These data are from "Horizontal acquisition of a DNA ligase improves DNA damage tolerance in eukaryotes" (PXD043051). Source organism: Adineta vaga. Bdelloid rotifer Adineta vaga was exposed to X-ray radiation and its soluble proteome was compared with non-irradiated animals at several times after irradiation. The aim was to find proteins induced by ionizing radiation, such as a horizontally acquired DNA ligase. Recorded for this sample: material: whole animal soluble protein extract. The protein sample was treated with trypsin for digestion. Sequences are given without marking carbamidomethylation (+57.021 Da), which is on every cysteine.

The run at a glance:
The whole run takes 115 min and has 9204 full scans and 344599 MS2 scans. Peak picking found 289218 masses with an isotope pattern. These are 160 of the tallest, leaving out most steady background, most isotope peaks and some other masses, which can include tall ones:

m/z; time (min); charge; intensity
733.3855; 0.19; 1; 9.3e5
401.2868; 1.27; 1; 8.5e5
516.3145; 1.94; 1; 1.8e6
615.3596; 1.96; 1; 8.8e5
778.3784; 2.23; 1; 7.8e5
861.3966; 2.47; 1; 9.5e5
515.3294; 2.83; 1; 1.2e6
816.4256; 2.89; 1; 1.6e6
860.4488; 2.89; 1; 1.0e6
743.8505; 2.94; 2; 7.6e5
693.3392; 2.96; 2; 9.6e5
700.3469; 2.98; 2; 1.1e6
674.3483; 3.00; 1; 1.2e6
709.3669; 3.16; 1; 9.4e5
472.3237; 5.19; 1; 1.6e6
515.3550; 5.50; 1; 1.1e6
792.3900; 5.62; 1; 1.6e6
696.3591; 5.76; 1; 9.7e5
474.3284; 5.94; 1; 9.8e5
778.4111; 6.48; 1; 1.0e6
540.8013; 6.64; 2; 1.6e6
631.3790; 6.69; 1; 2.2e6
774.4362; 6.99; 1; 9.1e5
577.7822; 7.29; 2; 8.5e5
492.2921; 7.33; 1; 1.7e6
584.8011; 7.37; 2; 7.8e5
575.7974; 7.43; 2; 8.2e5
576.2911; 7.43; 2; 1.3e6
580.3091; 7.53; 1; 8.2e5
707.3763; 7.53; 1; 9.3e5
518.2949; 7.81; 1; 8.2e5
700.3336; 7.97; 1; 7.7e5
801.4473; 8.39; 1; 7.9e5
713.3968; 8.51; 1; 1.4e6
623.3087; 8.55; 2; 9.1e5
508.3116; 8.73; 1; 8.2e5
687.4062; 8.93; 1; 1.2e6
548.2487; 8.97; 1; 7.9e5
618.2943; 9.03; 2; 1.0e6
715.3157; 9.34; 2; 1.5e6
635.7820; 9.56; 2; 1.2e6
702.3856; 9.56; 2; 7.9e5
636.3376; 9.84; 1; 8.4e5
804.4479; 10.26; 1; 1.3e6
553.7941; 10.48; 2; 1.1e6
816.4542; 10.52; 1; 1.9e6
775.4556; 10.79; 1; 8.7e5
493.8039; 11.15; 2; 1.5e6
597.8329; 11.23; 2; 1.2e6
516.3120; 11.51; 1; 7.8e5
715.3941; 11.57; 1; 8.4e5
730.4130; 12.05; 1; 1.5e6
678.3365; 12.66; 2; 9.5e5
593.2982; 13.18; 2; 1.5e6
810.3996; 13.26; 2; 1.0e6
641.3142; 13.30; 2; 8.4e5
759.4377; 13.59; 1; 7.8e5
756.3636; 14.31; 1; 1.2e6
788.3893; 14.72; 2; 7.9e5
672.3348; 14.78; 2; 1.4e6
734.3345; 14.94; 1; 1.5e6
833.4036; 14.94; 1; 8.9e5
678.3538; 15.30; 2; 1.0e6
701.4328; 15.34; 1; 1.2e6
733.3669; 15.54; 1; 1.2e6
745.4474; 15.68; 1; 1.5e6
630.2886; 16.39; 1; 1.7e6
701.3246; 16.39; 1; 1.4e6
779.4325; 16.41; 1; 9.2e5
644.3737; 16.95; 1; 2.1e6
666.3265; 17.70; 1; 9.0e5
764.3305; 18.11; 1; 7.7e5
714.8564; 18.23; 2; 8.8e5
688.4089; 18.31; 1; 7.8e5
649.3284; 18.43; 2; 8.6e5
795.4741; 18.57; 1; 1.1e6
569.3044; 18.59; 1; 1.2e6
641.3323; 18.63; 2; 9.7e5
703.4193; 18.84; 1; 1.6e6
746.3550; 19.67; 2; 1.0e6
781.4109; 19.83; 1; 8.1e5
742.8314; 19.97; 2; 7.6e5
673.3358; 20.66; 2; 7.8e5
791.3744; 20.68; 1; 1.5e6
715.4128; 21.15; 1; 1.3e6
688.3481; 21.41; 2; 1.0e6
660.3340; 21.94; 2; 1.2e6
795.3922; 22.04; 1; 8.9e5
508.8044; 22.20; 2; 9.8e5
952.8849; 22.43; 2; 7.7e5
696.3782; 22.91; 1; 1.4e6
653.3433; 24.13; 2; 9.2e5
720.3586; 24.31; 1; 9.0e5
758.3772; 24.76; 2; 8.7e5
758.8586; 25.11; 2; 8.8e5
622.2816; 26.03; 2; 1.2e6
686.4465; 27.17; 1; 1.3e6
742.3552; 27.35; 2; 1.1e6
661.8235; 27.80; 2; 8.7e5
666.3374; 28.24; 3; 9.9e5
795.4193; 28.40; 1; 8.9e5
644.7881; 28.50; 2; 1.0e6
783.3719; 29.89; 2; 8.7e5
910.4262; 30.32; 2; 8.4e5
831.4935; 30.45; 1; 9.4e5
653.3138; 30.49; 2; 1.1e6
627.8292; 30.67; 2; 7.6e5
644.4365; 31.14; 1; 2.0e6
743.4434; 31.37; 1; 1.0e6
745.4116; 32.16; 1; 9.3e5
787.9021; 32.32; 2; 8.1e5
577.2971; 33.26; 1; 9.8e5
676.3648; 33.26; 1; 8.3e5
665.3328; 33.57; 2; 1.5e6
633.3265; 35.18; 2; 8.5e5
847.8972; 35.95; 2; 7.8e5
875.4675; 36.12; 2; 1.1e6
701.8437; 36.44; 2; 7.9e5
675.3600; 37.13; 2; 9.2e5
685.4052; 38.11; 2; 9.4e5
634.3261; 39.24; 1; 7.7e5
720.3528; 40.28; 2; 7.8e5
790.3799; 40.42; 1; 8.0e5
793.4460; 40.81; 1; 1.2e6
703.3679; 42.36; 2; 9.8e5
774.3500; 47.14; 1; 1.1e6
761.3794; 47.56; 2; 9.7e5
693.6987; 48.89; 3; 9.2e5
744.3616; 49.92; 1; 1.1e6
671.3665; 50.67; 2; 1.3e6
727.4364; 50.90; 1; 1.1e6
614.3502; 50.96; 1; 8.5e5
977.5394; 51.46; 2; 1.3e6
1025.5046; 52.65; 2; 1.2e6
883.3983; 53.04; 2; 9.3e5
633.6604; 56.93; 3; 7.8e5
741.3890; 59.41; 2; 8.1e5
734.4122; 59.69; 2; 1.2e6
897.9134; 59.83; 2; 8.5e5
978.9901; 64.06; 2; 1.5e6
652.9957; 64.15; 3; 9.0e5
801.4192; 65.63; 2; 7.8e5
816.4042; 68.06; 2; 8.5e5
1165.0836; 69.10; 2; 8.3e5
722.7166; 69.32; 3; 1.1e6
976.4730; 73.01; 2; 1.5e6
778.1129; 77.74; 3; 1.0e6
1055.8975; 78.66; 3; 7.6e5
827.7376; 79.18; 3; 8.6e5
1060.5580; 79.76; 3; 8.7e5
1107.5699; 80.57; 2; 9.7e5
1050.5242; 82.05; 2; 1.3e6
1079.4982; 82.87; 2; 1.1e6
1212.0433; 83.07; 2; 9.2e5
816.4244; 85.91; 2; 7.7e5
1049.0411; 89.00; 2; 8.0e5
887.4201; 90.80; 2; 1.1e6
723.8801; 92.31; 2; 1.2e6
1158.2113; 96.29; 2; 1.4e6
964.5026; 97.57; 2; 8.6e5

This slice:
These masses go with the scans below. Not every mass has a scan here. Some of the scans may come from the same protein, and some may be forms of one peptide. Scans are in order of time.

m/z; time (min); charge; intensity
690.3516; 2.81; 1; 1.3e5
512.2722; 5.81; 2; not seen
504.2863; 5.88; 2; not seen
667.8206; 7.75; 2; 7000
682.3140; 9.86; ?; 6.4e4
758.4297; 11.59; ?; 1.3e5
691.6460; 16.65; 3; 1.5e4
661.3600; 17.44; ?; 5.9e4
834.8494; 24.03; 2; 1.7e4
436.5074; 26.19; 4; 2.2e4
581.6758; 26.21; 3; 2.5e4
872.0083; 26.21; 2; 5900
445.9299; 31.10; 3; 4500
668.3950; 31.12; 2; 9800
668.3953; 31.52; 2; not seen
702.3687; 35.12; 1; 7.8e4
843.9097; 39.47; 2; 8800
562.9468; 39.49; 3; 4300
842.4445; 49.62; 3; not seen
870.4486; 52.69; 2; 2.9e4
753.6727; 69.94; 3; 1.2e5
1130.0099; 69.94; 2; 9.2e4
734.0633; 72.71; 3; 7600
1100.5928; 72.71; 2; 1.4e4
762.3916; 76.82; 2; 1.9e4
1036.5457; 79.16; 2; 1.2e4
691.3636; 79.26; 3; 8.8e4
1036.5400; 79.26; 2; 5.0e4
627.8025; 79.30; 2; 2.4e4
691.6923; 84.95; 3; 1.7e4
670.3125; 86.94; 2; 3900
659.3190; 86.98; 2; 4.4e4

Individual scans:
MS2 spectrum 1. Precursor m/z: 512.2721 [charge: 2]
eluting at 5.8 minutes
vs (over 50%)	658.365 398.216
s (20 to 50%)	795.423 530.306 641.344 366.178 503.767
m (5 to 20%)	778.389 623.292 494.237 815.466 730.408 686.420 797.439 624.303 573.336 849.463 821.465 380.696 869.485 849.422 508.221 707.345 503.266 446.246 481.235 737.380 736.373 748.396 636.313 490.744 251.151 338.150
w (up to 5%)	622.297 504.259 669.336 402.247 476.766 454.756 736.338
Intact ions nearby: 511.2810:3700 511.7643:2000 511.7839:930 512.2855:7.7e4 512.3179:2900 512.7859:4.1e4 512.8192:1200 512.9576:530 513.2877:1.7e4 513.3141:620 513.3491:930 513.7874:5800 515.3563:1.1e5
Peptide: DIHQQNIR (75%)
Labelled peaks:
- 402.247: y3 +NIR
- 530.306: y4 +Q
- 658.365: y5 +Q
- 795.423: y6 +H
- 398.216: y6(2+)
- 454.756: y7(2+) +I
- 366.178: b3 +DIH
- 494.237: b4 +Q
- 622.297: b5 +Q
- 736.338: b6 +N
- 849.422: b7 +I
- 641.344: y5-NH3
- 446.246: y7-NH3(2+)
- 503.266: precursor-H2O(2+)
- 251.151: int(IH)
Likely interfering peptide: HRAEEIIR (2+, m/z 512.29): b5 623.292, y6 730.408, b6 736.373, b7 849.463

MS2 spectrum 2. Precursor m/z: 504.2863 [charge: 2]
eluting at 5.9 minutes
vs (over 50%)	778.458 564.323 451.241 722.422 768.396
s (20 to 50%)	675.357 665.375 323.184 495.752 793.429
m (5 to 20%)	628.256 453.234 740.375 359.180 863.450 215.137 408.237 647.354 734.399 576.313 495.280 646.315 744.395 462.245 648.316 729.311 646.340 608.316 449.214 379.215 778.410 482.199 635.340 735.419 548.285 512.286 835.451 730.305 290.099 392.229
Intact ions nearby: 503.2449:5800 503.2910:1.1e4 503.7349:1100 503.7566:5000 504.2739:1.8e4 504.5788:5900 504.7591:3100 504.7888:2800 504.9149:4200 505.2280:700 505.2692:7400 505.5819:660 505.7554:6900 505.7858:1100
Peptide: TQIGAHGKPV (55%)
Labelled peaks:
- 215.137: y2 +PV
- 665.375: y7
- 778.458: y8 +I
- 608.316: b6
- 793.429: b8 +GK
- 648.316: b7-NH3
- 495.280: precursor-H2O(2+)
- 323.184: int(HGK)

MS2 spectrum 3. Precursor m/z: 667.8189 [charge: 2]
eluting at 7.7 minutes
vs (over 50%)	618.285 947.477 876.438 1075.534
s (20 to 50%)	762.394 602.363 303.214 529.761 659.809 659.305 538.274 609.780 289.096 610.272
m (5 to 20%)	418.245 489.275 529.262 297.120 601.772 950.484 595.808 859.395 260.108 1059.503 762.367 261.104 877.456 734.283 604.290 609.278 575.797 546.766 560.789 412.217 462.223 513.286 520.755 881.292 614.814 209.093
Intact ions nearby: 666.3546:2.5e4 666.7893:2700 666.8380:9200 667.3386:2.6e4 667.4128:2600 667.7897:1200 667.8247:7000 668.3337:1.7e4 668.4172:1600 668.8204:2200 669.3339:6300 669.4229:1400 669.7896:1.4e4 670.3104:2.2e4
Peptide: no reliable match

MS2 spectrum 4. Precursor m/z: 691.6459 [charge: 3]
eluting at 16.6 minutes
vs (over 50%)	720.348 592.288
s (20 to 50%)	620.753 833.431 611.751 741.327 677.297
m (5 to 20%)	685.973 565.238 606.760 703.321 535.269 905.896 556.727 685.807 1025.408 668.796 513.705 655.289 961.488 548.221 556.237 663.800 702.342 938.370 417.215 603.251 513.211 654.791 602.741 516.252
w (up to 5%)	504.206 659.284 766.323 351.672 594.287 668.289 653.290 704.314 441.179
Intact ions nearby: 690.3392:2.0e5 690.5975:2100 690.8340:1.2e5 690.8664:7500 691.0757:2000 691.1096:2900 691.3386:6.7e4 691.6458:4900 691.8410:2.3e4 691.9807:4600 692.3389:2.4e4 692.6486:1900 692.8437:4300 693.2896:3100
Peptide: VYDHHNDGSSQIQGSCIR (99%)
Labelled peaks:
- 535.269: y4
- 592.288: y5 +G
- 720.348: y6 +Q
- 833.431: y7 +I
- 417.215: y7(2+)
- 961.488: y8 +Q
- 905.896: y16(2+)
- 766.323: b6
- 441.179: b7(2+) +D
- 938.370: b8 +G
- 1025.408: b9 +S
- 513.211: b9(2+)
- 556.727: b10(2+) +S
- 620.753: b11(2+) +Q
- 677.297: b12(2+) +I
- 741.327: b13(2+) +Q
- 702.342: y6-H2O
- 703.321: y6-NH3
- 351.672: y6-H2O(2+)
- 516.252: y9-NH3(2+)
- 504.206: b9-H2O(2+)
- 548.221: b10-NH3(2+)
- 611.751: b11-H2O(2+)
- 668.289: b12-H2O(2+)
- 685.973: precursor-NH3(3+)

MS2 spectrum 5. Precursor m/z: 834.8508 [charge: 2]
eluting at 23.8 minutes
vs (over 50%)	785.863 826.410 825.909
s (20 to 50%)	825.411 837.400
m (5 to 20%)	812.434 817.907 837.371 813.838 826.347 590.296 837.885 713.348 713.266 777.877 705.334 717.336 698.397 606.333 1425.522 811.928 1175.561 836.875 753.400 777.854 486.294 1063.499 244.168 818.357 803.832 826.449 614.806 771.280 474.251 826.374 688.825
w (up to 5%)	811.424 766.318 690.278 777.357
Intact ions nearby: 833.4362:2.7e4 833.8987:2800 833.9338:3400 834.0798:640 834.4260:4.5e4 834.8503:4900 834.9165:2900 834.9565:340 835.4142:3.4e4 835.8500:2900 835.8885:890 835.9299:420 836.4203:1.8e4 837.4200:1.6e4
Peptide: unknown

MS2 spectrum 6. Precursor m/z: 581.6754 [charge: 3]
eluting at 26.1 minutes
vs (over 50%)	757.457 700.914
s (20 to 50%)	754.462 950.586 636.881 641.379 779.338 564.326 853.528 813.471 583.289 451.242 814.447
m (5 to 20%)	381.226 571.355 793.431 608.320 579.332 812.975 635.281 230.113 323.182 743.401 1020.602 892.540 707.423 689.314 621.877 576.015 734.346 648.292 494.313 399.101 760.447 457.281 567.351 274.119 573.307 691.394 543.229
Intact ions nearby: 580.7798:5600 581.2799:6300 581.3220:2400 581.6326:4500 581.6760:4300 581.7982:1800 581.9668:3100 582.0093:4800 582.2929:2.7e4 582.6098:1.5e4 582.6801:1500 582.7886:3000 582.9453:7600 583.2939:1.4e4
Peptide: TQIGAHGKPVIFLHPK (99%)
Labelled peaks:
- 381.226: y3 +HPK
- 494.313: y4 +L
- 641.379: y5 +F
- 754.462: y6 +I
- 853.528: y7 +V
- 950.586: y8 +P
- 636.881: y11(2+) +HGK
- 700.914: y13(2+) +GA
- 757.457: y14(2+) +I
- 230.113: b2 +TQ
- 608.320: b6
- 793.431: b8 +GK
- 812.975: y15-NH3(2+)
- 323.182: int(HGK)
- 457.281: int(PVIF)
- 707.423: int(PVIFLH)
- 813.471: y15-NH3(2+)+i

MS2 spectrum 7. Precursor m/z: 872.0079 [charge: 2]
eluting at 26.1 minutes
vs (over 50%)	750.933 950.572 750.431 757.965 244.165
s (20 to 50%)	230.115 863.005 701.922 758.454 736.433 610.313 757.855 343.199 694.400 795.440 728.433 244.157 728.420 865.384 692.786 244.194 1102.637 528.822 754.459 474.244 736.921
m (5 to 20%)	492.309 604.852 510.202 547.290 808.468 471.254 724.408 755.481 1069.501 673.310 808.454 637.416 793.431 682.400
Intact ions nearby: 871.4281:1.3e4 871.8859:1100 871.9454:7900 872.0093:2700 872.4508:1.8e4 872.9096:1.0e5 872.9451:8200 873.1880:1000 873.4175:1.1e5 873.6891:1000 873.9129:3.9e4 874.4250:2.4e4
The same neutral mass as scan 6, at another charge and at about the same time. Recurring here: scan 6's b2, b8, y6 and y8.
Peptide: TQIGAHGKPVIFLHPK (90%)
Labelled peaks:
- 244.165: y2 +PK
- 754.459: y6
- 950.572: y8 +PV
- 230.115: b2 +TQ
- 343.199: b3 +I
- 471.254: b5 +GA
- 793.431: b8 +HGK
- 1102.637: b11 +PVI
- 750.431: b14(2+) +FLH
- 863.005: precursor-H2O(2+)
- 750.933: b14(2+)+i

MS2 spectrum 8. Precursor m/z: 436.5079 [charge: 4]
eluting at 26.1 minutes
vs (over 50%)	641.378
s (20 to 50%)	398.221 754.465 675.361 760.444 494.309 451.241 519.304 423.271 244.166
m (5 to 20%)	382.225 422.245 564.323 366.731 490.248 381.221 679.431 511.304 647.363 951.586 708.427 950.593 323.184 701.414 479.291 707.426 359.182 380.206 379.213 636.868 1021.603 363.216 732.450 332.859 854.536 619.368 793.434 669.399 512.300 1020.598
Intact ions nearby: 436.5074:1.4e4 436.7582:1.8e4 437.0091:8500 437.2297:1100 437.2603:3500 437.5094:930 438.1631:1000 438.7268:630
The same neutral mass as scan 7, in a different charge state and at about the same time. The peaks in common include that scan's b8, y2, y6 and y8.
Peptide: TQIGAHGKPVIFLHPK (90%)
Labelled peaks:
- 244.166: y2 +PK
- 381.221: y3 +H
- 494.309: y4 +L
- 641.378: y5 +F
- 754.465: y6 +I
- 950.593: y8 +PV
- 793.434: b8
- 363.216: y3-H2O
- 323.184: int(HGK)
- 379.213: int(IGAH)
- 398.221: int(FLH)
- 511.304: int(IFLH)
- 707.426: int(PVIFLH)

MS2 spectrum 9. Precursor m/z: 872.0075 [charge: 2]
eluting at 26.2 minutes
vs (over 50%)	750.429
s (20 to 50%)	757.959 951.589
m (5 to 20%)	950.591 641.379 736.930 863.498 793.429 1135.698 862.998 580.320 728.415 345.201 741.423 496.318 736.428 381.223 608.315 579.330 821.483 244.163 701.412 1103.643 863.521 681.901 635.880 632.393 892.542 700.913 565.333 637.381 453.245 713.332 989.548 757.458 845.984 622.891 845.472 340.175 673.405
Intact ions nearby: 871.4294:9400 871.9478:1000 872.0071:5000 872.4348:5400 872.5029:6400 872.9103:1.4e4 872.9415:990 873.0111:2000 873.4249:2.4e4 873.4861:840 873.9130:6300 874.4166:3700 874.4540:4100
Same precursor as scan 7 and at about the same time. Recurring here: scan 7's b8, b14(2+), y2 and y8.
Peptide: TQIGAHGKPVIFLHPK (99%)
Labelled peaks:
- 244.163: y2 +PK
- 381.223: y3 +H
- 641.379: y5 +FL
- 950.591: y8 +PVI
- 1135.698: y10 +GK
- 700.913: y13(2+) +GAH
- 757.458: y14(2+) +I
- 821.483: y15(2+) +Q
- 608.315: b6
- 793.429: b8 +GK
- 989.548: b10 +PV
- 681.901: b13(2+) +IFL
- 750.429: b14(2+) +H
- 453.245: b5-H2O
- 741.423: b14-H2O(2+)
- 580.320: a6
- 862.998: precursor-H2O(2+)
- 863.498: precursor-NH3(2+)
- 701.412: y13(2+)+i
- 951.589: y8+i

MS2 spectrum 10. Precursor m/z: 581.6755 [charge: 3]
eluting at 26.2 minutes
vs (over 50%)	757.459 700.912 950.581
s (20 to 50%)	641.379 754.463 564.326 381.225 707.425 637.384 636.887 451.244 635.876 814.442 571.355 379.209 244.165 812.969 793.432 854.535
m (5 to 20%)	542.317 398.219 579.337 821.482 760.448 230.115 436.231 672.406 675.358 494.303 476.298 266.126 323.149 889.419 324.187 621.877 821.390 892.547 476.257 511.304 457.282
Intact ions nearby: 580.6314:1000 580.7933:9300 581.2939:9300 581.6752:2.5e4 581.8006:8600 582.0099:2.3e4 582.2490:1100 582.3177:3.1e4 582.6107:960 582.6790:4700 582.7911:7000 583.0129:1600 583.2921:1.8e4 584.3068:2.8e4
Same precursor as scan 6 and at about the same time. The peaks in common include scan 6's y3, y4, y5, y6, y8, y11(2+), y13(2+) and y14(2+).
Peptide: TQIGAHGKPVIFLHPK (99%)
Labelled peaks:
- 244.165: y2 +PK
- 381.225: y3 +H
- 494.303: y4 +L
- 641.379: y5 +F
- 754.463: y6 +I
- 950.581: y8 +PV
- 636.887: y11(2+) +HGK
- 672.406: y12(2+) +A
- 700.912: y13(2+) +G
- 757.459: y14(2+) +I
- 821.482: y15(2+) +Q
- 230.115: b2 +TQ
- 793.432: b8
- 476.298: y4-H2O
- 812.969: y15-NH3(2+)
- 266.126: int(GAH)
- 323.149: int(GAHG)
- 379.209: int(IGAH)
- 398.219: int(FLH)
- 457.282: int(PVIF)
- 511.304: int(IFLH)
- 707.425: int(PVIFLH)
- 637.384: y11(2+)+i

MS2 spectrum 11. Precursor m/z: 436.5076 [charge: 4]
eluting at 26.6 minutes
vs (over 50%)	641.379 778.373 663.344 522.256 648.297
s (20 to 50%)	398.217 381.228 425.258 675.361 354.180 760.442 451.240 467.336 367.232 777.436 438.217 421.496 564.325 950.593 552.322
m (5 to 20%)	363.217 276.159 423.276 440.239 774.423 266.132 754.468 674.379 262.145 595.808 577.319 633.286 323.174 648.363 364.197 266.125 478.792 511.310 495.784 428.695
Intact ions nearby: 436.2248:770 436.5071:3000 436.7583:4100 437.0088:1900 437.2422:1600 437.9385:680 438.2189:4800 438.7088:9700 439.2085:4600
The same neutral mass as scan 9, at another charge and at about the same time. Recurring here: scan 9's y3, y5 and y8.
Peptide: TQIGAHGKPVIFLHPK (90%)
Labelled peaks:
- 381.228: y3 +HPK
- 641.379: y5 +FL
- 754.468: y6 +I
- 950.593: y8 +PV
- 364.197: y3-NH3

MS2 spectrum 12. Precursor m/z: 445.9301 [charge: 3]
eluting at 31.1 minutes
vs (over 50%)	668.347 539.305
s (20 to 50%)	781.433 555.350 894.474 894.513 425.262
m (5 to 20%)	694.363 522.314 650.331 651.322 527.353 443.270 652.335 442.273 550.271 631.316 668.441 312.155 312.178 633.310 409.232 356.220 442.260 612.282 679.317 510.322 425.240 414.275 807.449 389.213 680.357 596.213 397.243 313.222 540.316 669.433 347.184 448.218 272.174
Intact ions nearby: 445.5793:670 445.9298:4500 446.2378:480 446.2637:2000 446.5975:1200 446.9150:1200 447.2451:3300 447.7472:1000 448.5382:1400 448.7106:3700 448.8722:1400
Peptide: KAEILLENLHR (99%)
Labelled peaks:
- 312.178: y2 +HR
- 425.262: y3 +L
- 539.305: y4 +N
- 668.347: y5 +E
- 781.433: y6 +L
- 894.513: y7 +L
- 555.350: b5
- 650.331: y5-H2O
- 651.322: y5-NH3
- 312.155: b3-NH3
- 425.240: b4-NH3
- 527.353: a5
- 356.220: int(EIL)

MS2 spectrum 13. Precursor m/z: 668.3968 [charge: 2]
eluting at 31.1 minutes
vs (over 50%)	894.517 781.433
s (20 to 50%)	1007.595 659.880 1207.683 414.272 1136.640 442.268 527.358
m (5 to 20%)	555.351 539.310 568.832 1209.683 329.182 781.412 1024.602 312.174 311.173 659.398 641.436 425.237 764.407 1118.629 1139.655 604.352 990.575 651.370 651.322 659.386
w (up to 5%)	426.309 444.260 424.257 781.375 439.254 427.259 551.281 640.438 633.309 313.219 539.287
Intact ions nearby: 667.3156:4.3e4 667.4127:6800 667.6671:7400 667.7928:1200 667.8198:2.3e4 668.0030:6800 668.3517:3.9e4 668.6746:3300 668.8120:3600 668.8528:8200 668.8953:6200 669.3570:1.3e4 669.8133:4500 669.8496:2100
The same neutral mass as scan 12, at another charge and at about the same time. Recurring here: scan 12's b5, y2, y4, y6 and y7.
Peptide: KAEILLENLHR (99%)
Labelled peaks:
- 312.174: y2 +HR
- 539.310: y4 +NL
- 781.433: y6 +LE
- 894.517: y7 +L
- 1007.595: y8 +I
- 1136.640: y9 +E
- 568.832: y9(2+)
- 1207.683: y10 +A
- 604.352: y10(2+)
- 329.182: b3 +KAE
- 442.268: b4 +I
- 555.351: b5 +L
- 1024.602: b9
- 651.322: y5-NH3
- 764.407: y6-NH3
- 439.254: y7-NH3(2+)
- 990.575: y8-NH3
- 1118.629: y9-H2O
- 311.173: b3-H2O
- 424.257: b4-H2O
- 425.237: b4-NH3
- 414.272: a4
- 527.358: a5
- 659.386: precursor-H2O(2+)
- 659.880: precursor-NH3(2+)
- 427.259: int(AEIL)

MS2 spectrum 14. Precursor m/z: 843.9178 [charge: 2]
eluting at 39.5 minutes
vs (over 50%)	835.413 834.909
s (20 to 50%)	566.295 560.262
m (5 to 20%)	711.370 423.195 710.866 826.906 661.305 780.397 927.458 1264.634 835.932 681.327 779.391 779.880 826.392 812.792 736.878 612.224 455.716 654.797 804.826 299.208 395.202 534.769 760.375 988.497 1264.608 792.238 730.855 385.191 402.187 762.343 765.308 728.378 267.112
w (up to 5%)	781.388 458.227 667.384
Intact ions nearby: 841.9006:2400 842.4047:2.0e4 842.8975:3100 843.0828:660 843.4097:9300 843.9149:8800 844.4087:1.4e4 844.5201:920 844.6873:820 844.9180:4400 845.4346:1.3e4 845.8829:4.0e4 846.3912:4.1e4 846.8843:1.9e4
Peptide: EHGVHTVFVDFGNTK (99%)
Labelled peaks:
- 566.295: y5
- 681.327: y6 +D
- 780.397: y7 +V
- 927.458: y8 +F
- 1264.634: y11 +HTV
- 710.866: y13(2+) +GV
- 779.391: y14(2+) +H
- 267.112: b2 +EH
- 423.195: b4 +GV
- 560.262: b5 +H
- 661.305: b6 +T
- 760.375: b7 +V
- 455.716: y8-NH3(2+)
- 988.497: b9-H2O
- 762.343: b14-NH3(2+)
- 395.202: a4
- 834.909: precursor-H2O(2+)
- 835.413: precursor-NH3(2+)
- 711.370: y13(2+)+i

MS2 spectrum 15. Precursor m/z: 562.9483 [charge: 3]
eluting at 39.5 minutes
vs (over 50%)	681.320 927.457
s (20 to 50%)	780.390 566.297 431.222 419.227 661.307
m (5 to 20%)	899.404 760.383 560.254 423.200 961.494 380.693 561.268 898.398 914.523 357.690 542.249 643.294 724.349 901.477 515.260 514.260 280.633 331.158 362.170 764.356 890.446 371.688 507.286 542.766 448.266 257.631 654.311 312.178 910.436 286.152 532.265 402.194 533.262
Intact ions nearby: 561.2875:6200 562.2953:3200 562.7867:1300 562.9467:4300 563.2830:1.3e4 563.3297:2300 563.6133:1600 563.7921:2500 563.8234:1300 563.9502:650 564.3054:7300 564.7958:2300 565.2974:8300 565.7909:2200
The same neutral mass as scan 14, in a different charge state and at about the same time. Recurring here: scan 14's b4, b5, b6, b7, y5, y6, y7 and y8.
Peptide: EHGVHTVFVDFGNTK (99%)
Labelled peaks:
- 419.227: y4
- 566.297: y5 +F
- 681.320: y6 +D
- 780.390: y7 +V
- 927.457: y8 +F
- 423.200: b4
- 560.254: b5 +H
- 280.633: b5(2+)
- 661.307: b6 +T
- 331.158: b6(2+)
- 760.383: b7 +V
- 380.693: b7(2+)
- 561.268: b10(2+) +FVD
- 402.194: y4-NH3
- 910.436: y8-NH3
- 542.249: b5-H2O
- 643.294: b6-H2O
- 371.688: b7-H2O(2+)
- 654.311: b12-H2O(2+)
- 532.265: a5
- 362.170: int(FVD)

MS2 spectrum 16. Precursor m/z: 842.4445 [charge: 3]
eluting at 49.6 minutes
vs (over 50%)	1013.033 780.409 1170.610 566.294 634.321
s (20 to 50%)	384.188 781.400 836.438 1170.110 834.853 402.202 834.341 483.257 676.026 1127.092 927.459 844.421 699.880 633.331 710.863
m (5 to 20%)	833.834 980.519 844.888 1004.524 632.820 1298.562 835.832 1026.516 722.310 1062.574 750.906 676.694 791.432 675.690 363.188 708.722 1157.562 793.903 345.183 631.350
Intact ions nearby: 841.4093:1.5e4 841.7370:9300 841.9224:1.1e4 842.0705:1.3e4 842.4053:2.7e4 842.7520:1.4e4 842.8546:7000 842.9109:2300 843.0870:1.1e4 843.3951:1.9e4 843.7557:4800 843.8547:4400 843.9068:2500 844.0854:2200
Peptide: no peptide assigned

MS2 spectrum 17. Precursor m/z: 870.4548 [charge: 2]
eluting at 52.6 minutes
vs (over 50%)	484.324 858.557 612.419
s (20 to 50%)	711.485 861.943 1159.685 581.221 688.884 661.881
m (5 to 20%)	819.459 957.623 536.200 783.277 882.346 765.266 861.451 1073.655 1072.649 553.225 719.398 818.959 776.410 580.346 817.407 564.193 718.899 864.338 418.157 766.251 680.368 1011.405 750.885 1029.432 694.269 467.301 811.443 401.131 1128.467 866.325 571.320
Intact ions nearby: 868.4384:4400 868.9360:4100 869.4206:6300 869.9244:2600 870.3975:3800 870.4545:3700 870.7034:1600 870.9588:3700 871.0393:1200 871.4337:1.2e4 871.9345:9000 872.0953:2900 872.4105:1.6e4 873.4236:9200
Peptide: STDNYSDVFVKPVVR(me) (85%)
Labelled peaks:
- 484.324: y4
- 612.419: y5 +K
- 711.485: y6 +V
- 858.557: y7 +F
- 957.623: y8 +V
- 1072.649: y9 +D
- 1159.685: y10 +S
- 580.346: y10(2+)
- 661.881: y11(2+) +Y
- 718.899: y12(2+) +N
- 776.410: y13(2+) +D
- 418.157: b4
- 581.221: b5 +Y
- 783.277: b7 +SD
- 882.346: b8 +V
- 467.301: y4-NH3
- 401.131: b4-NH3
- 564.193: b5-NH3
- 765.266: b7-H2O
- 766.251: b7-NH3
- 864.338: b8-H2O
- 1011.405: b9-H2O
- 553.225: a5
- 861.451: precursor-H2O(2+)
- 861.943: precursor-NH3(2+)
- 719.398: y12(2+)+i
- 1073.655: y9+i

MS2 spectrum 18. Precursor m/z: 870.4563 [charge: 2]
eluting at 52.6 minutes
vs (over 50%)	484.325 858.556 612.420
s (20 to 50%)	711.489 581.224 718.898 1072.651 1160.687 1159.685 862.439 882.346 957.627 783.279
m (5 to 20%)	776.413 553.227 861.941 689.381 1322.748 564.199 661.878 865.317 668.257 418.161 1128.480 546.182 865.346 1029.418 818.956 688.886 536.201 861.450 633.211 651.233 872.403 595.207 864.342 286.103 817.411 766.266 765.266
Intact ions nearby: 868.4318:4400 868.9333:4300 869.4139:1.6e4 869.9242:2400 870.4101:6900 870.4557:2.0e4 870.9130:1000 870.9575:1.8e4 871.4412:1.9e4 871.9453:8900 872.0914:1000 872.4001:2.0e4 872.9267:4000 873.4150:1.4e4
Same precursor as scan 17 and at about the same time. Shared peaks include that scan's y6, y7, y8, y9, y10, y11(2+), y12(2+) and y13(2+).
Peptide: STDNYSDVFVKPVVR(me) (85%)
Labelled peaks:
- 484.325: y4
- 612.420: y5 +K
- 711.489: y6 +V
- 858.556: y7 +F
- 957.627: y8 +V
- 1072.651: y9 +D
- 1159.685: y10 +S
- 1322.748: y11 +Y
- 661.878: y11(2+)
- 718.898: y12(2+) +N
- 776.413: y13(2+) +D
- 418.161: b4
- 581.224: b5 +Y
- 668.257: b6 +S
- 783.279: b7 +D
- 882.346: b8 +V
- 1029.418: b9 +F
- 1128.480: b10 +V
- 286.103: b3-H2O
- 564.199: b5-NH3
- 651.233: b6-NH3
- 765.266: b7-H2O
- 864.342: b8-H2O
- 865.317: b8-NH3
- 553.227: a5
- 861.450: precursor-H2O(2+)
- 861.941: precursor-NH3(2+)
- 862.439: precursor-NH3(2+)+i
- 1160.687: y10+i

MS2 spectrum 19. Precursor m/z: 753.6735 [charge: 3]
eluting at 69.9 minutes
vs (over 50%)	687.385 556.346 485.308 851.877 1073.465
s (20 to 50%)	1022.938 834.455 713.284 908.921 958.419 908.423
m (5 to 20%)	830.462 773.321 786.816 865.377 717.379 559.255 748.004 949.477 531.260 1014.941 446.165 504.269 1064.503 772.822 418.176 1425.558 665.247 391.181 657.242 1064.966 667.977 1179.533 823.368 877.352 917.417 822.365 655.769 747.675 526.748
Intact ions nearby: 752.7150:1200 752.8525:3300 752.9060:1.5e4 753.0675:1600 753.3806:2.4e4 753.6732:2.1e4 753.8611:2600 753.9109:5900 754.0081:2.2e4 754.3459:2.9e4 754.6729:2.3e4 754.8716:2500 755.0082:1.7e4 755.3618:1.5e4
Peptide: ITEWSHYYDDDFMAPQLK (99%)
Labelled peaks:
- 485.308: y4
- 556.346: y5 +A
- 687.385: y6 +M
- 834.455: y7 +F
- 949.477: y8 +D
- 1064.503: y9 +D
- 1179.533: y10 +D
- 865.377: y14(2+)
- 958.419: y15(2+) +W
- 1022.938: y16(2+) +E
- 1073.465: y17(2+) +T
- 917.417: b7
- 655.769: b10(2+) +YDD
- 1425.558: b11 +D
- 713.284: b11(2+)
- 786.816: b12(2+) +F
- 747.675: precursor-H2O(3+)
- 748.004: precursor-NH3(3+)

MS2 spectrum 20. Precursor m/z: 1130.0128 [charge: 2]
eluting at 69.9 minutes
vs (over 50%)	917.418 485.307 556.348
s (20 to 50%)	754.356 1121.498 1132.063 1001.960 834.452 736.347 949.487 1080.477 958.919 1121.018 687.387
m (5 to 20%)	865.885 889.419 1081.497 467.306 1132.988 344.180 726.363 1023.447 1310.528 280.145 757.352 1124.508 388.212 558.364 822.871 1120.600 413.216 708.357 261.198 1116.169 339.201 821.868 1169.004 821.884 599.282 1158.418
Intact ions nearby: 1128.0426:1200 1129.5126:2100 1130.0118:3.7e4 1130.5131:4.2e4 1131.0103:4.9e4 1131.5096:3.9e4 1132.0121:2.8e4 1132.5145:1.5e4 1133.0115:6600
Same neutral mass as scan 19, in a different charge state and at about the same time. Shared peaks include scan 19's b7, y4, y5, y6, y7 and y8.
Peptide: ITEWSHYYDDDFMAPQLK (99%)
Labelled peaks:
- 485.307: y4
- 556.348: y5 +A
- 687.387: y6 +M
- 834.452: y7 +F
- 949.487: y8 +D
- 821.868: y13(2+)
- 344.180: b3 +ITE
- 754.356: b6 +WSH
- 917.418: b7 +Y
- 1080.477: b8 +Y
- 1310.528: b10 +DD
- 599.282: b5-H2O
- 736.347: b6-H2O
- 726.363: a6
- 889.419: a7
- 1121.018: precursor-H2O(2+)
- 1121.498: precursor-NH3(2+)
- 339.201: int(PQL)

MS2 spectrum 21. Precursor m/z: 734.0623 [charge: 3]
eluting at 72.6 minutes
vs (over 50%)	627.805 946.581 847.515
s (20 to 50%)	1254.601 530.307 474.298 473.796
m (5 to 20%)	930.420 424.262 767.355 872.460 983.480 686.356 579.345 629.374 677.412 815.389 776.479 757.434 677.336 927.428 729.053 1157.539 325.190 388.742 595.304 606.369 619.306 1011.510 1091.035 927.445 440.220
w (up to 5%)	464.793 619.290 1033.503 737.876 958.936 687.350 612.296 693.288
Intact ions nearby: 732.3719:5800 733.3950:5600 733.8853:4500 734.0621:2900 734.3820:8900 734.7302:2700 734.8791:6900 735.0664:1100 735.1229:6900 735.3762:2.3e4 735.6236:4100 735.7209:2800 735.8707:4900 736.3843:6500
Peptide: KLNHLAVAVPNLDEASSFFK (99%)
Labelled peaks:
- 686.356: y6
- 815.389: y7 +E
- 930.420: y8 +D
- 1157.539: y10 +NL
- 1254.601: y11 +P
- 627.805: y11(2+)
- 677.336: y12(2+) +V
- 606.369: b5
- 677.412: b6 +A
- 776.479: b7 +V
- 388.742: b7(2+)
- 847.515: b8 +A
- 424.262: b8(2+)
- 946.581: b9 +V
- 473.796: b9(2+)
- 579.345: b11(2+) +PN
- 619.290: y11-NH3(2+)
- 464.793: b9-H2O(2+)
- 325.190: int(PNL)
- 474.298: b9(2+)+i

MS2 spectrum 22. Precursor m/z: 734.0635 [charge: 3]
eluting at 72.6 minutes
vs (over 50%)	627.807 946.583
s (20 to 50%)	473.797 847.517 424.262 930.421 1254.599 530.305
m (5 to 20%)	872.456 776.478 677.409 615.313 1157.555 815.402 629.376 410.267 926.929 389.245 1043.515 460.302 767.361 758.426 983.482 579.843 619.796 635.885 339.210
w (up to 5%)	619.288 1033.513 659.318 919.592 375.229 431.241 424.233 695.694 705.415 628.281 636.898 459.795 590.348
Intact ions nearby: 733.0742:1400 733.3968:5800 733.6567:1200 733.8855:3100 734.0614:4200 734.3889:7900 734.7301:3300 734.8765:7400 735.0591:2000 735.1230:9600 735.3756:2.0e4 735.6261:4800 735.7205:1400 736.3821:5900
Same precursor as scan 21 and at about the same time. The peaks in common include scan 21's b8(2+), b9, b9(2+), y7, y8, y10, y11 and y11(2+).
Peptide: KLNHLAVAVPNLDEASSFFK (90%)
Labelled peaks:
- 615.313: y5
- 815.402: y7 +EA
- 930.421: y8 +D
- 1043.515: y9 +L
- 1157.555: y10 +N
- 1254.599: y11 +P
- 627.807: y11(2+)
- 677.409: b6
- 339.210: b6(2+)
- 776.478: b7 +V
- 847.517: b8 +A
- 424.262: b8(2+)
- 946.583: b9 +V
- 473.797: b9(2+)
- 635.885: b12(2+) +PNL
- 619.288: y11-NH3(2+)

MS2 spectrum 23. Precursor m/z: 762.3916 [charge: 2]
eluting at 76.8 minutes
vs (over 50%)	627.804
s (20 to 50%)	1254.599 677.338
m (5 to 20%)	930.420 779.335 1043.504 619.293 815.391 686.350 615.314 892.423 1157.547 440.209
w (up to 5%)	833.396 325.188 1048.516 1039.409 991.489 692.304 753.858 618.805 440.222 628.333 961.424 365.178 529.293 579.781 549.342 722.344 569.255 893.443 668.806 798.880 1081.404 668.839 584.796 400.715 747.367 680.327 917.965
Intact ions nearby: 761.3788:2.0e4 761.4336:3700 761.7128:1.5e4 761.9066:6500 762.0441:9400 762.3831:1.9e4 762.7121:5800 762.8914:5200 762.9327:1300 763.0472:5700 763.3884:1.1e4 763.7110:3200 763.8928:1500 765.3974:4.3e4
Against scan 21, the neutral mass is about 676.40 Da lighter. The peaks in common include scan 21's y6, y7, y8, y10, y11, y11(2+) and y12(2+).
Peptide: VAVPNLDEASSFFK (99%)
Labelled peaks:
- 615.314: y5
- 686.350: y6 +A
- 815.391: y7 +E
- 930.420: y8 +D
- 1043.504: y9 +L
- 1157.547: y10 +N
- 1254.599: y11 +P
- 627.804: y11(2+)
- 677.338: y12(2+) +V
- 618.805: y11-H2O(2+)
- 619.293: y11-NH3(2+)
- 325.188: int(PNL)
- 569.255: int(PNLDE)

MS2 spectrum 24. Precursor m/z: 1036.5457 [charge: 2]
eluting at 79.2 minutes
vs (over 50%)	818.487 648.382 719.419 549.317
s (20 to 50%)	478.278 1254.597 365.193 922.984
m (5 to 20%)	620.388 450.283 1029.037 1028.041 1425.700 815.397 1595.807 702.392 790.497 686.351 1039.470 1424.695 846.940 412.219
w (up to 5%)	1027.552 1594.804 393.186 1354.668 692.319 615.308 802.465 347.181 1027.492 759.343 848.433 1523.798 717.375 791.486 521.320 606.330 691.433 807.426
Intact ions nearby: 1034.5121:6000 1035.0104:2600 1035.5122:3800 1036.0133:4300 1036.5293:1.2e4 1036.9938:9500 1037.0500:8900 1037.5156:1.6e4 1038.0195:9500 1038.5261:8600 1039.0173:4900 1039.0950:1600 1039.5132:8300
Against scan 21, this peptide measures about 128.09 Da lighter. The peaks in common include that scan's y6, y7 and y11. Moved by the same mass: scan 21's b5 to 478.278 (b4 here), b6 to 549.317 (b5 here), b7 to 648.382 (b6 here), b8 to 719.419 (b7 here), b9 to 818.487 (b8 here).
Peptide: LNHLAVAVPNLDEASSFFK (99%)
Labelled peaks:
- 615.308: y5
- 686.351: y6 +A
- 815.397: y7 +E
- 1254.597: y11
- 1424.695: y13 +AV
- 1523.798: y14 +V
- 1594.804: y15 +A
- 922.984: y17(2+) +HL
- 365.193: b3 +LNH
- 478.278: b4 +L
- 549.317: b5 +A
- 648.382: b6 +V
- 719.419: b7 +A
- 818.487: b8 +V
- 347.181: b3-H2O
- 702.392: b7-NH3
- 807.426: b16-H2O(2+)
- 450.283: a4
- 521.320: a5
- 620.388: a6
- 790.497: a8
- 1027.552: precursor-H2O(2+)
- 1028.041: precursor-NH3(2+)
- 1595.807: y15+i

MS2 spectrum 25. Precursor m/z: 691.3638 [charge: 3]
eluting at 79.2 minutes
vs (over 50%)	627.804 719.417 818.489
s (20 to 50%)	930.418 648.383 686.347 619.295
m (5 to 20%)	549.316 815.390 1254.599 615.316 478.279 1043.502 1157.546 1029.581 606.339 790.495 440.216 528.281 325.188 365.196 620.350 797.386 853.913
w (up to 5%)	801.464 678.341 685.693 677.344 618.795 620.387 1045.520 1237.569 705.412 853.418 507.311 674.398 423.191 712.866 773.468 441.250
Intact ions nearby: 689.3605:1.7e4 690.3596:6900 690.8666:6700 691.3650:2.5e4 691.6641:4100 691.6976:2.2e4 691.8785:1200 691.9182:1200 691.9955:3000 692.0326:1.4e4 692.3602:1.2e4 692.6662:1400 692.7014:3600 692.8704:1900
The same neutral mass as scan 24, in a different charge state and at about the same time. Shared peaks include scan 24's b5, b6, b7, b8, y5, y6, y7 and y11.
Peptide: LNHLAVAVPNLDEASSFFK (99%)
Labelled peaks:
- 441.250: y3 +FFK
- 528.281: y4 +S
- 615.316: y5 +S
- 686.347: y6 +A
- 815.390: y7 +E
- 930.418: y8 +D
- 1043.502: y9 +L
- 1157.546: y10 +N
- 1254.599: y11 +P
- 627.804: y11(2+)
- 677.344: y12(2+) +V
- 712.866: y13(2+) +A
- 365.196: b3 +LNH
- 478.279: b4 +L
- 549.316: b5 +A
- 648.383: b6 +V
- 719.417: b7 +A
- 818.489: b8 +V
- 1029.581: b10 +PN
- 797.386: y7-H2O
- 1237.569: y11-NH3
- 618.795: y11-H2O(2+)
- 619.295: y11-NH3(2+)
- 801.464: b8-NH3
- 620.350: b12-H2O(2+)
- 620.387: a6
- 790.495: a8
- 685.693: precursor-NH3(3+)
- 325.188: int(PNL)
- 440.216: int(PNLD)

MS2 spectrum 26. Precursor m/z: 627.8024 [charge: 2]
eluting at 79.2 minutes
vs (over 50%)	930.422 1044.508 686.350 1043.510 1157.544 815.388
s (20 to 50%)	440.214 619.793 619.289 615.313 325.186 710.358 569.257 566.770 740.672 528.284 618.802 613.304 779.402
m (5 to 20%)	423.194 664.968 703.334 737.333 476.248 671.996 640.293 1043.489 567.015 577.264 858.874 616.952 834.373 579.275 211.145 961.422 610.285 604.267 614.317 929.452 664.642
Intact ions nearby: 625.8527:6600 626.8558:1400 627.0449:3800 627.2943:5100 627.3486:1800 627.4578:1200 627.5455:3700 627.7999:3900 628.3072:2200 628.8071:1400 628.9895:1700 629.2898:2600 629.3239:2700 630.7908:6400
Relative to scan 23, this peptide measures about 269.18 Da lighter. The peaks in common include that scan's y5, y6, y7, y8, y9 and y10.
Peptide: PNLDEASSFFK (99%)
Labelled peaks:
- 528.284: y4
- 615.313: y5 +S
- 686.350: y6 +A
- 815.388: y7 +E
- 930.422: y8 +D
- 1043.510: y9 +L
- 1157.544: y10 +N
- 579.275: y10(2+)
- 325.186: b3 +PNL
- 440.214: b4 +D
- 569.257: b5 +E
- 640.293: b6 +A
- 961.422: b9 +SSF
- 618.802: precursor-H2O(2+)
- 619.289: precursor-NH3(2+)
- 619.793: precursor-NH3(2+)+i
- 1044.508: y9+i

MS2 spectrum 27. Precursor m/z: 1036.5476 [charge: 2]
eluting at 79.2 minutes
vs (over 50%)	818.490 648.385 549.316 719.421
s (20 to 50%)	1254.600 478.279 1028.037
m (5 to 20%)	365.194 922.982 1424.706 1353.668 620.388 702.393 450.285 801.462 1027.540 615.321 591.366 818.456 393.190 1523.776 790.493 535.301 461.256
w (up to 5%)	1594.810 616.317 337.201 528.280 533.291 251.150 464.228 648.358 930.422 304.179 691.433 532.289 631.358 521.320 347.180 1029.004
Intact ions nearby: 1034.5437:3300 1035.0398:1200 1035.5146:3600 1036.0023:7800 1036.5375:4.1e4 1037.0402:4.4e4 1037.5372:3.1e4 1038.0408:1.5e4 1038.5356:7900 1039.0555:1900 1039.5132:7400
The same precursor as scan 24 and at about the same time. Shared peaks include that scan's b6, b7, b8, y11, y13, y14, y15 and y17(2+).
Peptide: LNHLAVAVPNLDEASSFFK (98%)
Labelled peaks:
- 528.280: y4
- 930.422: y8
- 1254.600: y11 +PNL
- 1353.668: y12 +V
- 1424.706: y13 +A
- 1523.776: y14 +V
- 1594.810: y15 +A
- 922.982: y17(2+) +HL
- 365.194: b3 +LNH
- 478.279: b4 +L
- 549.316: b5 +A
- 648.385: b6 +V
- 719.421: b7 +A
- 818.490: b8 +V
- 347.180: b3-H2O
- 461.256: b4-NH3
- 532.289: b5-NH3
- 631.358: b6-NH3
- 702.393: b7-NH3
- 801.462: b8-NH3
- 337.201: a3
- 450.285: a4
- 521.320: a5
- 620.388: a6
- 790.493: a8
- 1027.540: precursor-H2O(2+)
- 1028.037: precursor-NH3(2+)
- 251.150: int(HL)

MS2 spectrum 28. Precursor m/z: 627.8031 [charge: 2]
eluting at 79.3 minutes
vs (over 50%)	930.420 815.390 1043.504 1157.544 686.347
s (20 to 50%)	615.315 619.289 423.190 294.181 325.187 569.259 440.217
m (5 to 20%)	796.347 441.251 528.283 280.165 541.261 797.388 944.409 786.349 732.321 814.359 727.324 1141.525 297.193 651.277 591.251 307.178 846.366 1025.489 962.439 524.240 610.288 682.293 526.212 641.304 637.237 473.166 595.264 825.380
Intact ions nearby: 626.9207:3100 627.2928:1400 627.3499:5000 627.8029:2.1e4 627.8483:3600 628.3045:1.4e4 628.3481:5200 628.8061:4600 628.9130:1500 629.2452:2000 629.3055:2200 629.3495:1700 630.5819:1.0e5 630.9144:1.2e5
The same precursor as scan 26 and at about the same time. Shared peaks include scan 26's b5, y4, y5, y6, y7, y8, y9 and y10.
Peptide: PNLDEASSFFK (99%)
Labelled peaks:
- 294.181: y2 +FK
- 441.251: y3 +F
- 528.283: y4 +S
- 615.315: y5 +S
- 686.347: y6 +A
- 815.390: y7 +E
- 930.420: y8 +D
- 1043.504: y9 +L
- 1157.544: y10 +N
- 325.187: b3 +PNL
- 440.217: b4 +D
- 569.259: b5 +E
- 727.324: b7 +AS
- 814.359: b8 +S
- 797.388: y7-H2O
- 1025.489: y9-H2O
- 307.178: b3-H2O
- 423.190: b4-NH3
- 796.347: b8-H2O
- 944.409: b9-NH3
- 297.193: a3
- 541.261: a5
- 619.289: precursor-NH3(2+)

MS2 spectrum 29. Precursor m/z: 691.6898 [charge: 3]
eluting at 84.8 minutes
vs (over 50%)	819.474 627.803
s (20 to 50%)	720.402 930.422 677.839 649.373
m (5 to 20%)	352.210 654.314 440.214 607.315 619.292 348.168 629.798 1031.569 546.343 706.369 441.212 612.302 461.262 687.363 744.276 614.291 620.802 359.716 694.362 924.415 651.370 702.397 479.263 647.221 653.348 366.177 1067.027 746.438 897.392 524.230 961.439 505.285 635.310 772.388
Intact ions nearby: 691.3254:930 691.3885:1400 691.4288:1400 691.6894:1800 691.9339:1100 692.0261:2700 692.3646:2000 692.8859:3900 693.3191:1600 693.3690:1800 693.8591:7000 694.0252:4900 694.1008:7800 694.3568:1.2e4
Compared with scan 27, the neutral mass is about 0.97 Da heavier. Shared peaks include scan 27's y8. Moved by the same mass: scan 27's b7 to 720.402, b8 to 819.474.
Peptide: LN(deam)HLAVAVPNLDEASSFFK (85%)
Labelled peaks:
- 930.422: y8
- 627.803: y11(2+) +PNL
- 366.177: b3 +LN(deam)H
- 479.263: b4 +L
- 649.373: b6 +AV
- 720.402: b7 +A
- 819.474: b8 +V
- 694.362: b13(2+)
- 619.292: y11-NH3(2+)
- 348.168: b3-H2O
- 702.397: b7-H2O
- 440.214: int(PNLD)

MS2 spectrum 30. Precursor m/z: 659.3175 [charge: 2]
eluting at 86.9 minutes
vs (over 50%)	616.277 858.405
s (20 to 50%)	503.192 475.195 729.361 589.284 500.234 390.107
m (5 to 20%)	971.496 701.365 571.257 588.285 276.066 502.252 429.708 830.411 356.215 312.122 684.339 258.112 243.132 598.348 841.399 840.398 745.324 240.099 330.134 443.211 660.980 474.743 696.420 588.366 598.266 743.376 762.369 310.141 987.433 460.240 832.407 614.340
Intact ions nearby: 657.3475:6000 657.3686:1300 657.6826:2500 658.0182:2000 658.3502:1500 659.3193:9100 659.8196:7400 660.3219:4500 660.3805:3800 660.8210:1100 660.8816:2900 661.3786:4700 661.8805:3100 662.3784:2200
Peptide: DCGGILIELEQA (90%)
Labelled peaks:
- 460.240: y4
- 589.284: y5 +E
- 276.066: b2 +DC
- 390.107: b4 +GG
- 503.192: b5 +I
- 616.277: b6 +L
- 729.361: b7 +I
- 858.405: b8 +E
- 971.496: b9 +L
- 330.134: y3-NH3
- 443.211: y4-NH3
- 598.266: b6-H2O
- 840.398: b8-H2O
- 475.195: a5
- 588.285: a6
- 701.365: a7
- 830.411: a8
- 243.132: int(IE)
- 500.234: int(ELEQ)
- 841.399: b8-H2O+i

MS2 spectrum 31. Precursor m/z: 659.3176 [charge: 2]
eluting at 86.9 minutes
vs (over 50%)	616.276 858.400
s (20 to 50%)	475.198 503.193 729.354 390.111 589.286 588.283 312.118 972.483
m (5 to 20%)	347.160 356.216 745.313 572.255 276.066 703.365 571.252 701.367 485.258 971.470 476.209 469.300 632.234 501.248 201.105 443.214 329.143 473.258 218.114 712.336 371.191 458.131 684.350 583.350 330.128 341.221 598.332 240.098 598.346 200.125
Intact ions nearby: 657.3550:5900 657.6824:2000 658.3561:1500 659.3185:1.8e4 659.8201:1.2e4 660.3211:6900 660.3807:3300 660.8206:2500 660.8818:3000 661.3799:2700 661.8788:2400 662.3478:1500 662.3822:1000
The same precursor as scan 30 and at about the same time. The peaks in common include scan 30's b2, b4, b5, b6, b7, b8 and y5.
Peptide: DCGGILIELEQA (99%)
Labelled peaks:
- 218.114: y2 +QA
- 347.160: y3 +E
- 589.286: y5 +EL
- 276.066: b2 +DC
- 390.111: b4 +GG
- 503.193: b5 +I
- 616.276: b6 +L
- 729.354: b7 +I
- 858.400: b8 +E
- 971.470: b9 +L
- 329.143: y3-H2O
- 330.128: y3-NH3
- 443.214: y4-NH3
- 572.255: y5-NH3
- 684.350: y6-H2O
- 475.198: a5
- 588.283: a6
- 701.367: a7
- 341.221: int(GGIL)
- 356.216: int(LIE)
- 371.191: int(LEQ)
- 469.300: int(ILIE)
- 485.258: int(IELE)

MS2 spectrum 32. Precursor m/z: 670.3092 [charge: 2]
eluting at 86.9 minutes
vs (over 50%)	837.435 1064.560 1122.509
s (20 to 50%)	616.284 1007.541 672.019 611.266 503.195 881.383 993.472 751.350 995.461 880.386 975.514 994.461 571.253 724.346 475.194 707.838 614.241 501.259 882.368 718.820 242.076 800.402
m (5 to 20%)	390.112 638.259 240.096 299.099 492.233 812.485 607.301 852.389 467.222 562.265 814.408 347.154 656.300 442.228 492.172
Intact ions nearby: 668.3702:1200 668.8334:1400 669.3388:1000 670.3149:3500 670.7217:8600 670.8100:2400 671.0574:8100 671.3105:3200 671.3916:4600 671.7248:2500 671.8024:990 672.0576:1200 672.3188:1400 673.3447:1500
Compared with scan 31, this peptide measures about 21.98 Da heavier. The peaks in common include that scan's b4, b5, b6 and y3. Shifted by that mass: that scan's b8 to 880.386, b9 to 993.472, y5 to 611.266.
Peptide: DCGGILIELEQA, carrying a sodium ion in place of a proton (+21.982 Da) at an undetermined site (90%)
Labelled peaks:
- 347.154: y3 +EQA
- 611.266: y5 +E(na)L
- 724.346: y6 +I
- 837.435: y7 +L
- 1007.541: y9 +GI
- 1064.560: y10 +G
- 390.112: b4
- 503.195: b5 +I
- 616.284: b6 +L
- 880.386: b8 +IE(na)
- 993.472: b9 +L
- 1122.509: b10 +E
- 442.228: y4-H2O
- 852.389: a8

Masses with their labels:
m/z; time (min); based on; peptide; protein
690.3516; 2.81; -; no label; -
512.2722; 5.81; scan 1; DIHQQNIR (uncertain); -
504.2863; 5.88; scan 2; TQIGAHGKPV (uncertain); Methylmalonyl-CoA epimerase, mitochondrial (A0A813W7Z9), if the peptide is right
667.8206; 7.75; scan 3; no label; -
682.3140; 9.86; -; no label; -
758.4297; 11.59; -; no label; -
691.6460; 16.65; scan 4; VYDHHNDGSSQIQGSCIR; L-type lectin-like domain-containing protein (A0A816ABU8)
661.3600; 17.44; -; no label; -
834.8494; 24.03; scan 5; no label; -
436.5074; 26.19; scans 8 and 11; TQIGAHGKPVIFLHPK; Methylmalonyl-CoA epimerase, mitochondrial (A0A813W7Z9)
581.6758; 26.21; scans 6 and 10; TQIGAHGKPVIFLHPK; Methylmalonyl-CoA epimerase, mitochondrial (A0A813W7Z9)
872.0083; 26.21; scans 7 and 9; TQIGAHGKPVIFLHPK; Methylmalonyl-CoA epimerase, mitochondrial (A0A813W7Z9)
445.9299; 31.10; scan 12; KAEILLENLHR; Dynein light intermediate chain (A0A819L3Y9)
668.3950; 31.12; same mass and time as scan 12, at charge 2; KAEILLENLHR; Dynein light intermediate chain (A0A819L3Y9)
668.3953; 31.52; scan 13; KAEILLENLHR; Dynein light intermediate chain (A0A819L3Y9)
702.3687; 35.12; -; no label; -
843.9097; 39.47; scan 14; EHGVHTVFVDFGNTK; a variant or close relative of Methylmalonyl-CoA epimerase, mitochondrial (A0A813W7Z9)
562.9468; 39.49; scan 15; EHGVHTVFVDFGNTK; a variant or close relative of Methylmalonyl-CoA epimerase, mitochondrial (A0A813W7Z9)
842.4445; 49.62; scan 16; no label; -
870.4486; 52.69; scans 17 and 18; STDNYSDVFVKPVVR(me); Dynein light intermediate chain (A0A819L3Y9)
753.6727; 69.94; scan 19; ITEWSHYYDDDFMAPQLK; L-type lectin-like domain-containing protein (A0A816ABU8)
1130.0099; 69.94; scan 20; ITEWSHYYDDDFMAPQLK; L-type lectin-like domain-containing protein (A0A816ABU8)
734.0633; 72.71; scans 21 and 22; KLNHLAVAVPNLDEASSFFK; Methylmalonyl-CoA epimerase, mitochondrial (A0A813W7Z9)
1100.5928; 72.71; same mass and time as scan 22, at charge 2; KLNHLAVAVPNLDEASSFFK; Methylmalonyl-CoA epimerase, mitochondrial (A0A813W7Z9)
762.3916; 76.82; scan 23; VAVPNLDEASSFFK; Methylmalonyl-CoA epimerase, mitochondrial (A0A813W7Z9)
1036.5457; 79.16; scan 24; LNHLAVAVPNLDEASSFFK; Methylmalonyl-CoA epimerase, mitochondrial (A0A813W7Z9)
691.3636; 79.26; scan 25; LNHLAVAVPNLDEASSFFK; Methylmalonyl-CoA epimerase, mitochondrial (A0A813W7Z9)
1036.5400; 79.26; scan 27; LNHLAVAVPNLDEASSFFK; Methylmalonyl-CoA epimerase, mitochondrial (A0A813W7Z9)
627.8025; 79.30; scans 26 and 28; PNLDEASSFFK; Methylmalonyl-CoA epimerase, mitochondrial (A0A813W7Z9)
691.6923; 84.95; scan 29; LN(deam)HLAVAVPNLDEASSFFK; Methylmalonyl-CoA epimerase, mitochondrial (A0A813W7Z9)
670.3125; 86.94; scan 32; DCGGILIELEQA + a sodium ion in place of a proton (+21.982 Da) (site open); Methylmalonyl-CoA epimerase, mitochondrial (A0A813W7Z9)
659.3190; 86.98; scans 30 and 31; DCGGILIELEQA; Methylmalonyl-CoA epimerase, mitochondrial (A0A813W7Z9)

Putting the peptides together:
- Scans 4, 19 and 20: 2 peptides of L-type lectin-like domain-containing protein (XAT740_LOCUS46869, A0A816ABU8, Adineta ricciae). These scans cover residues 106-123 and 551-568 of its 574 residues.
- Scans 6, 7, 8, 9, 10, 11, 14, 15, 21, 22, 23, 24, 25, 26, 27, 28, 29, 30, 31 and 32: 7 peptides of Methylmalonyl-CoA epimerase, mitochondrial (JYZ213_LOCUS8060, A0A813W7Z9, Adineta steineri) or of its close relatives. Scan 2 may belong here too.
- Scans 12, 13, 17 and 18: 2 peptides of Dynein light intermediate chain (OKA104_LOCUS27262, A0A819L3Y9, Adineta steineri). These scans cover residues 335-345 and 348-362 of its 502 residues.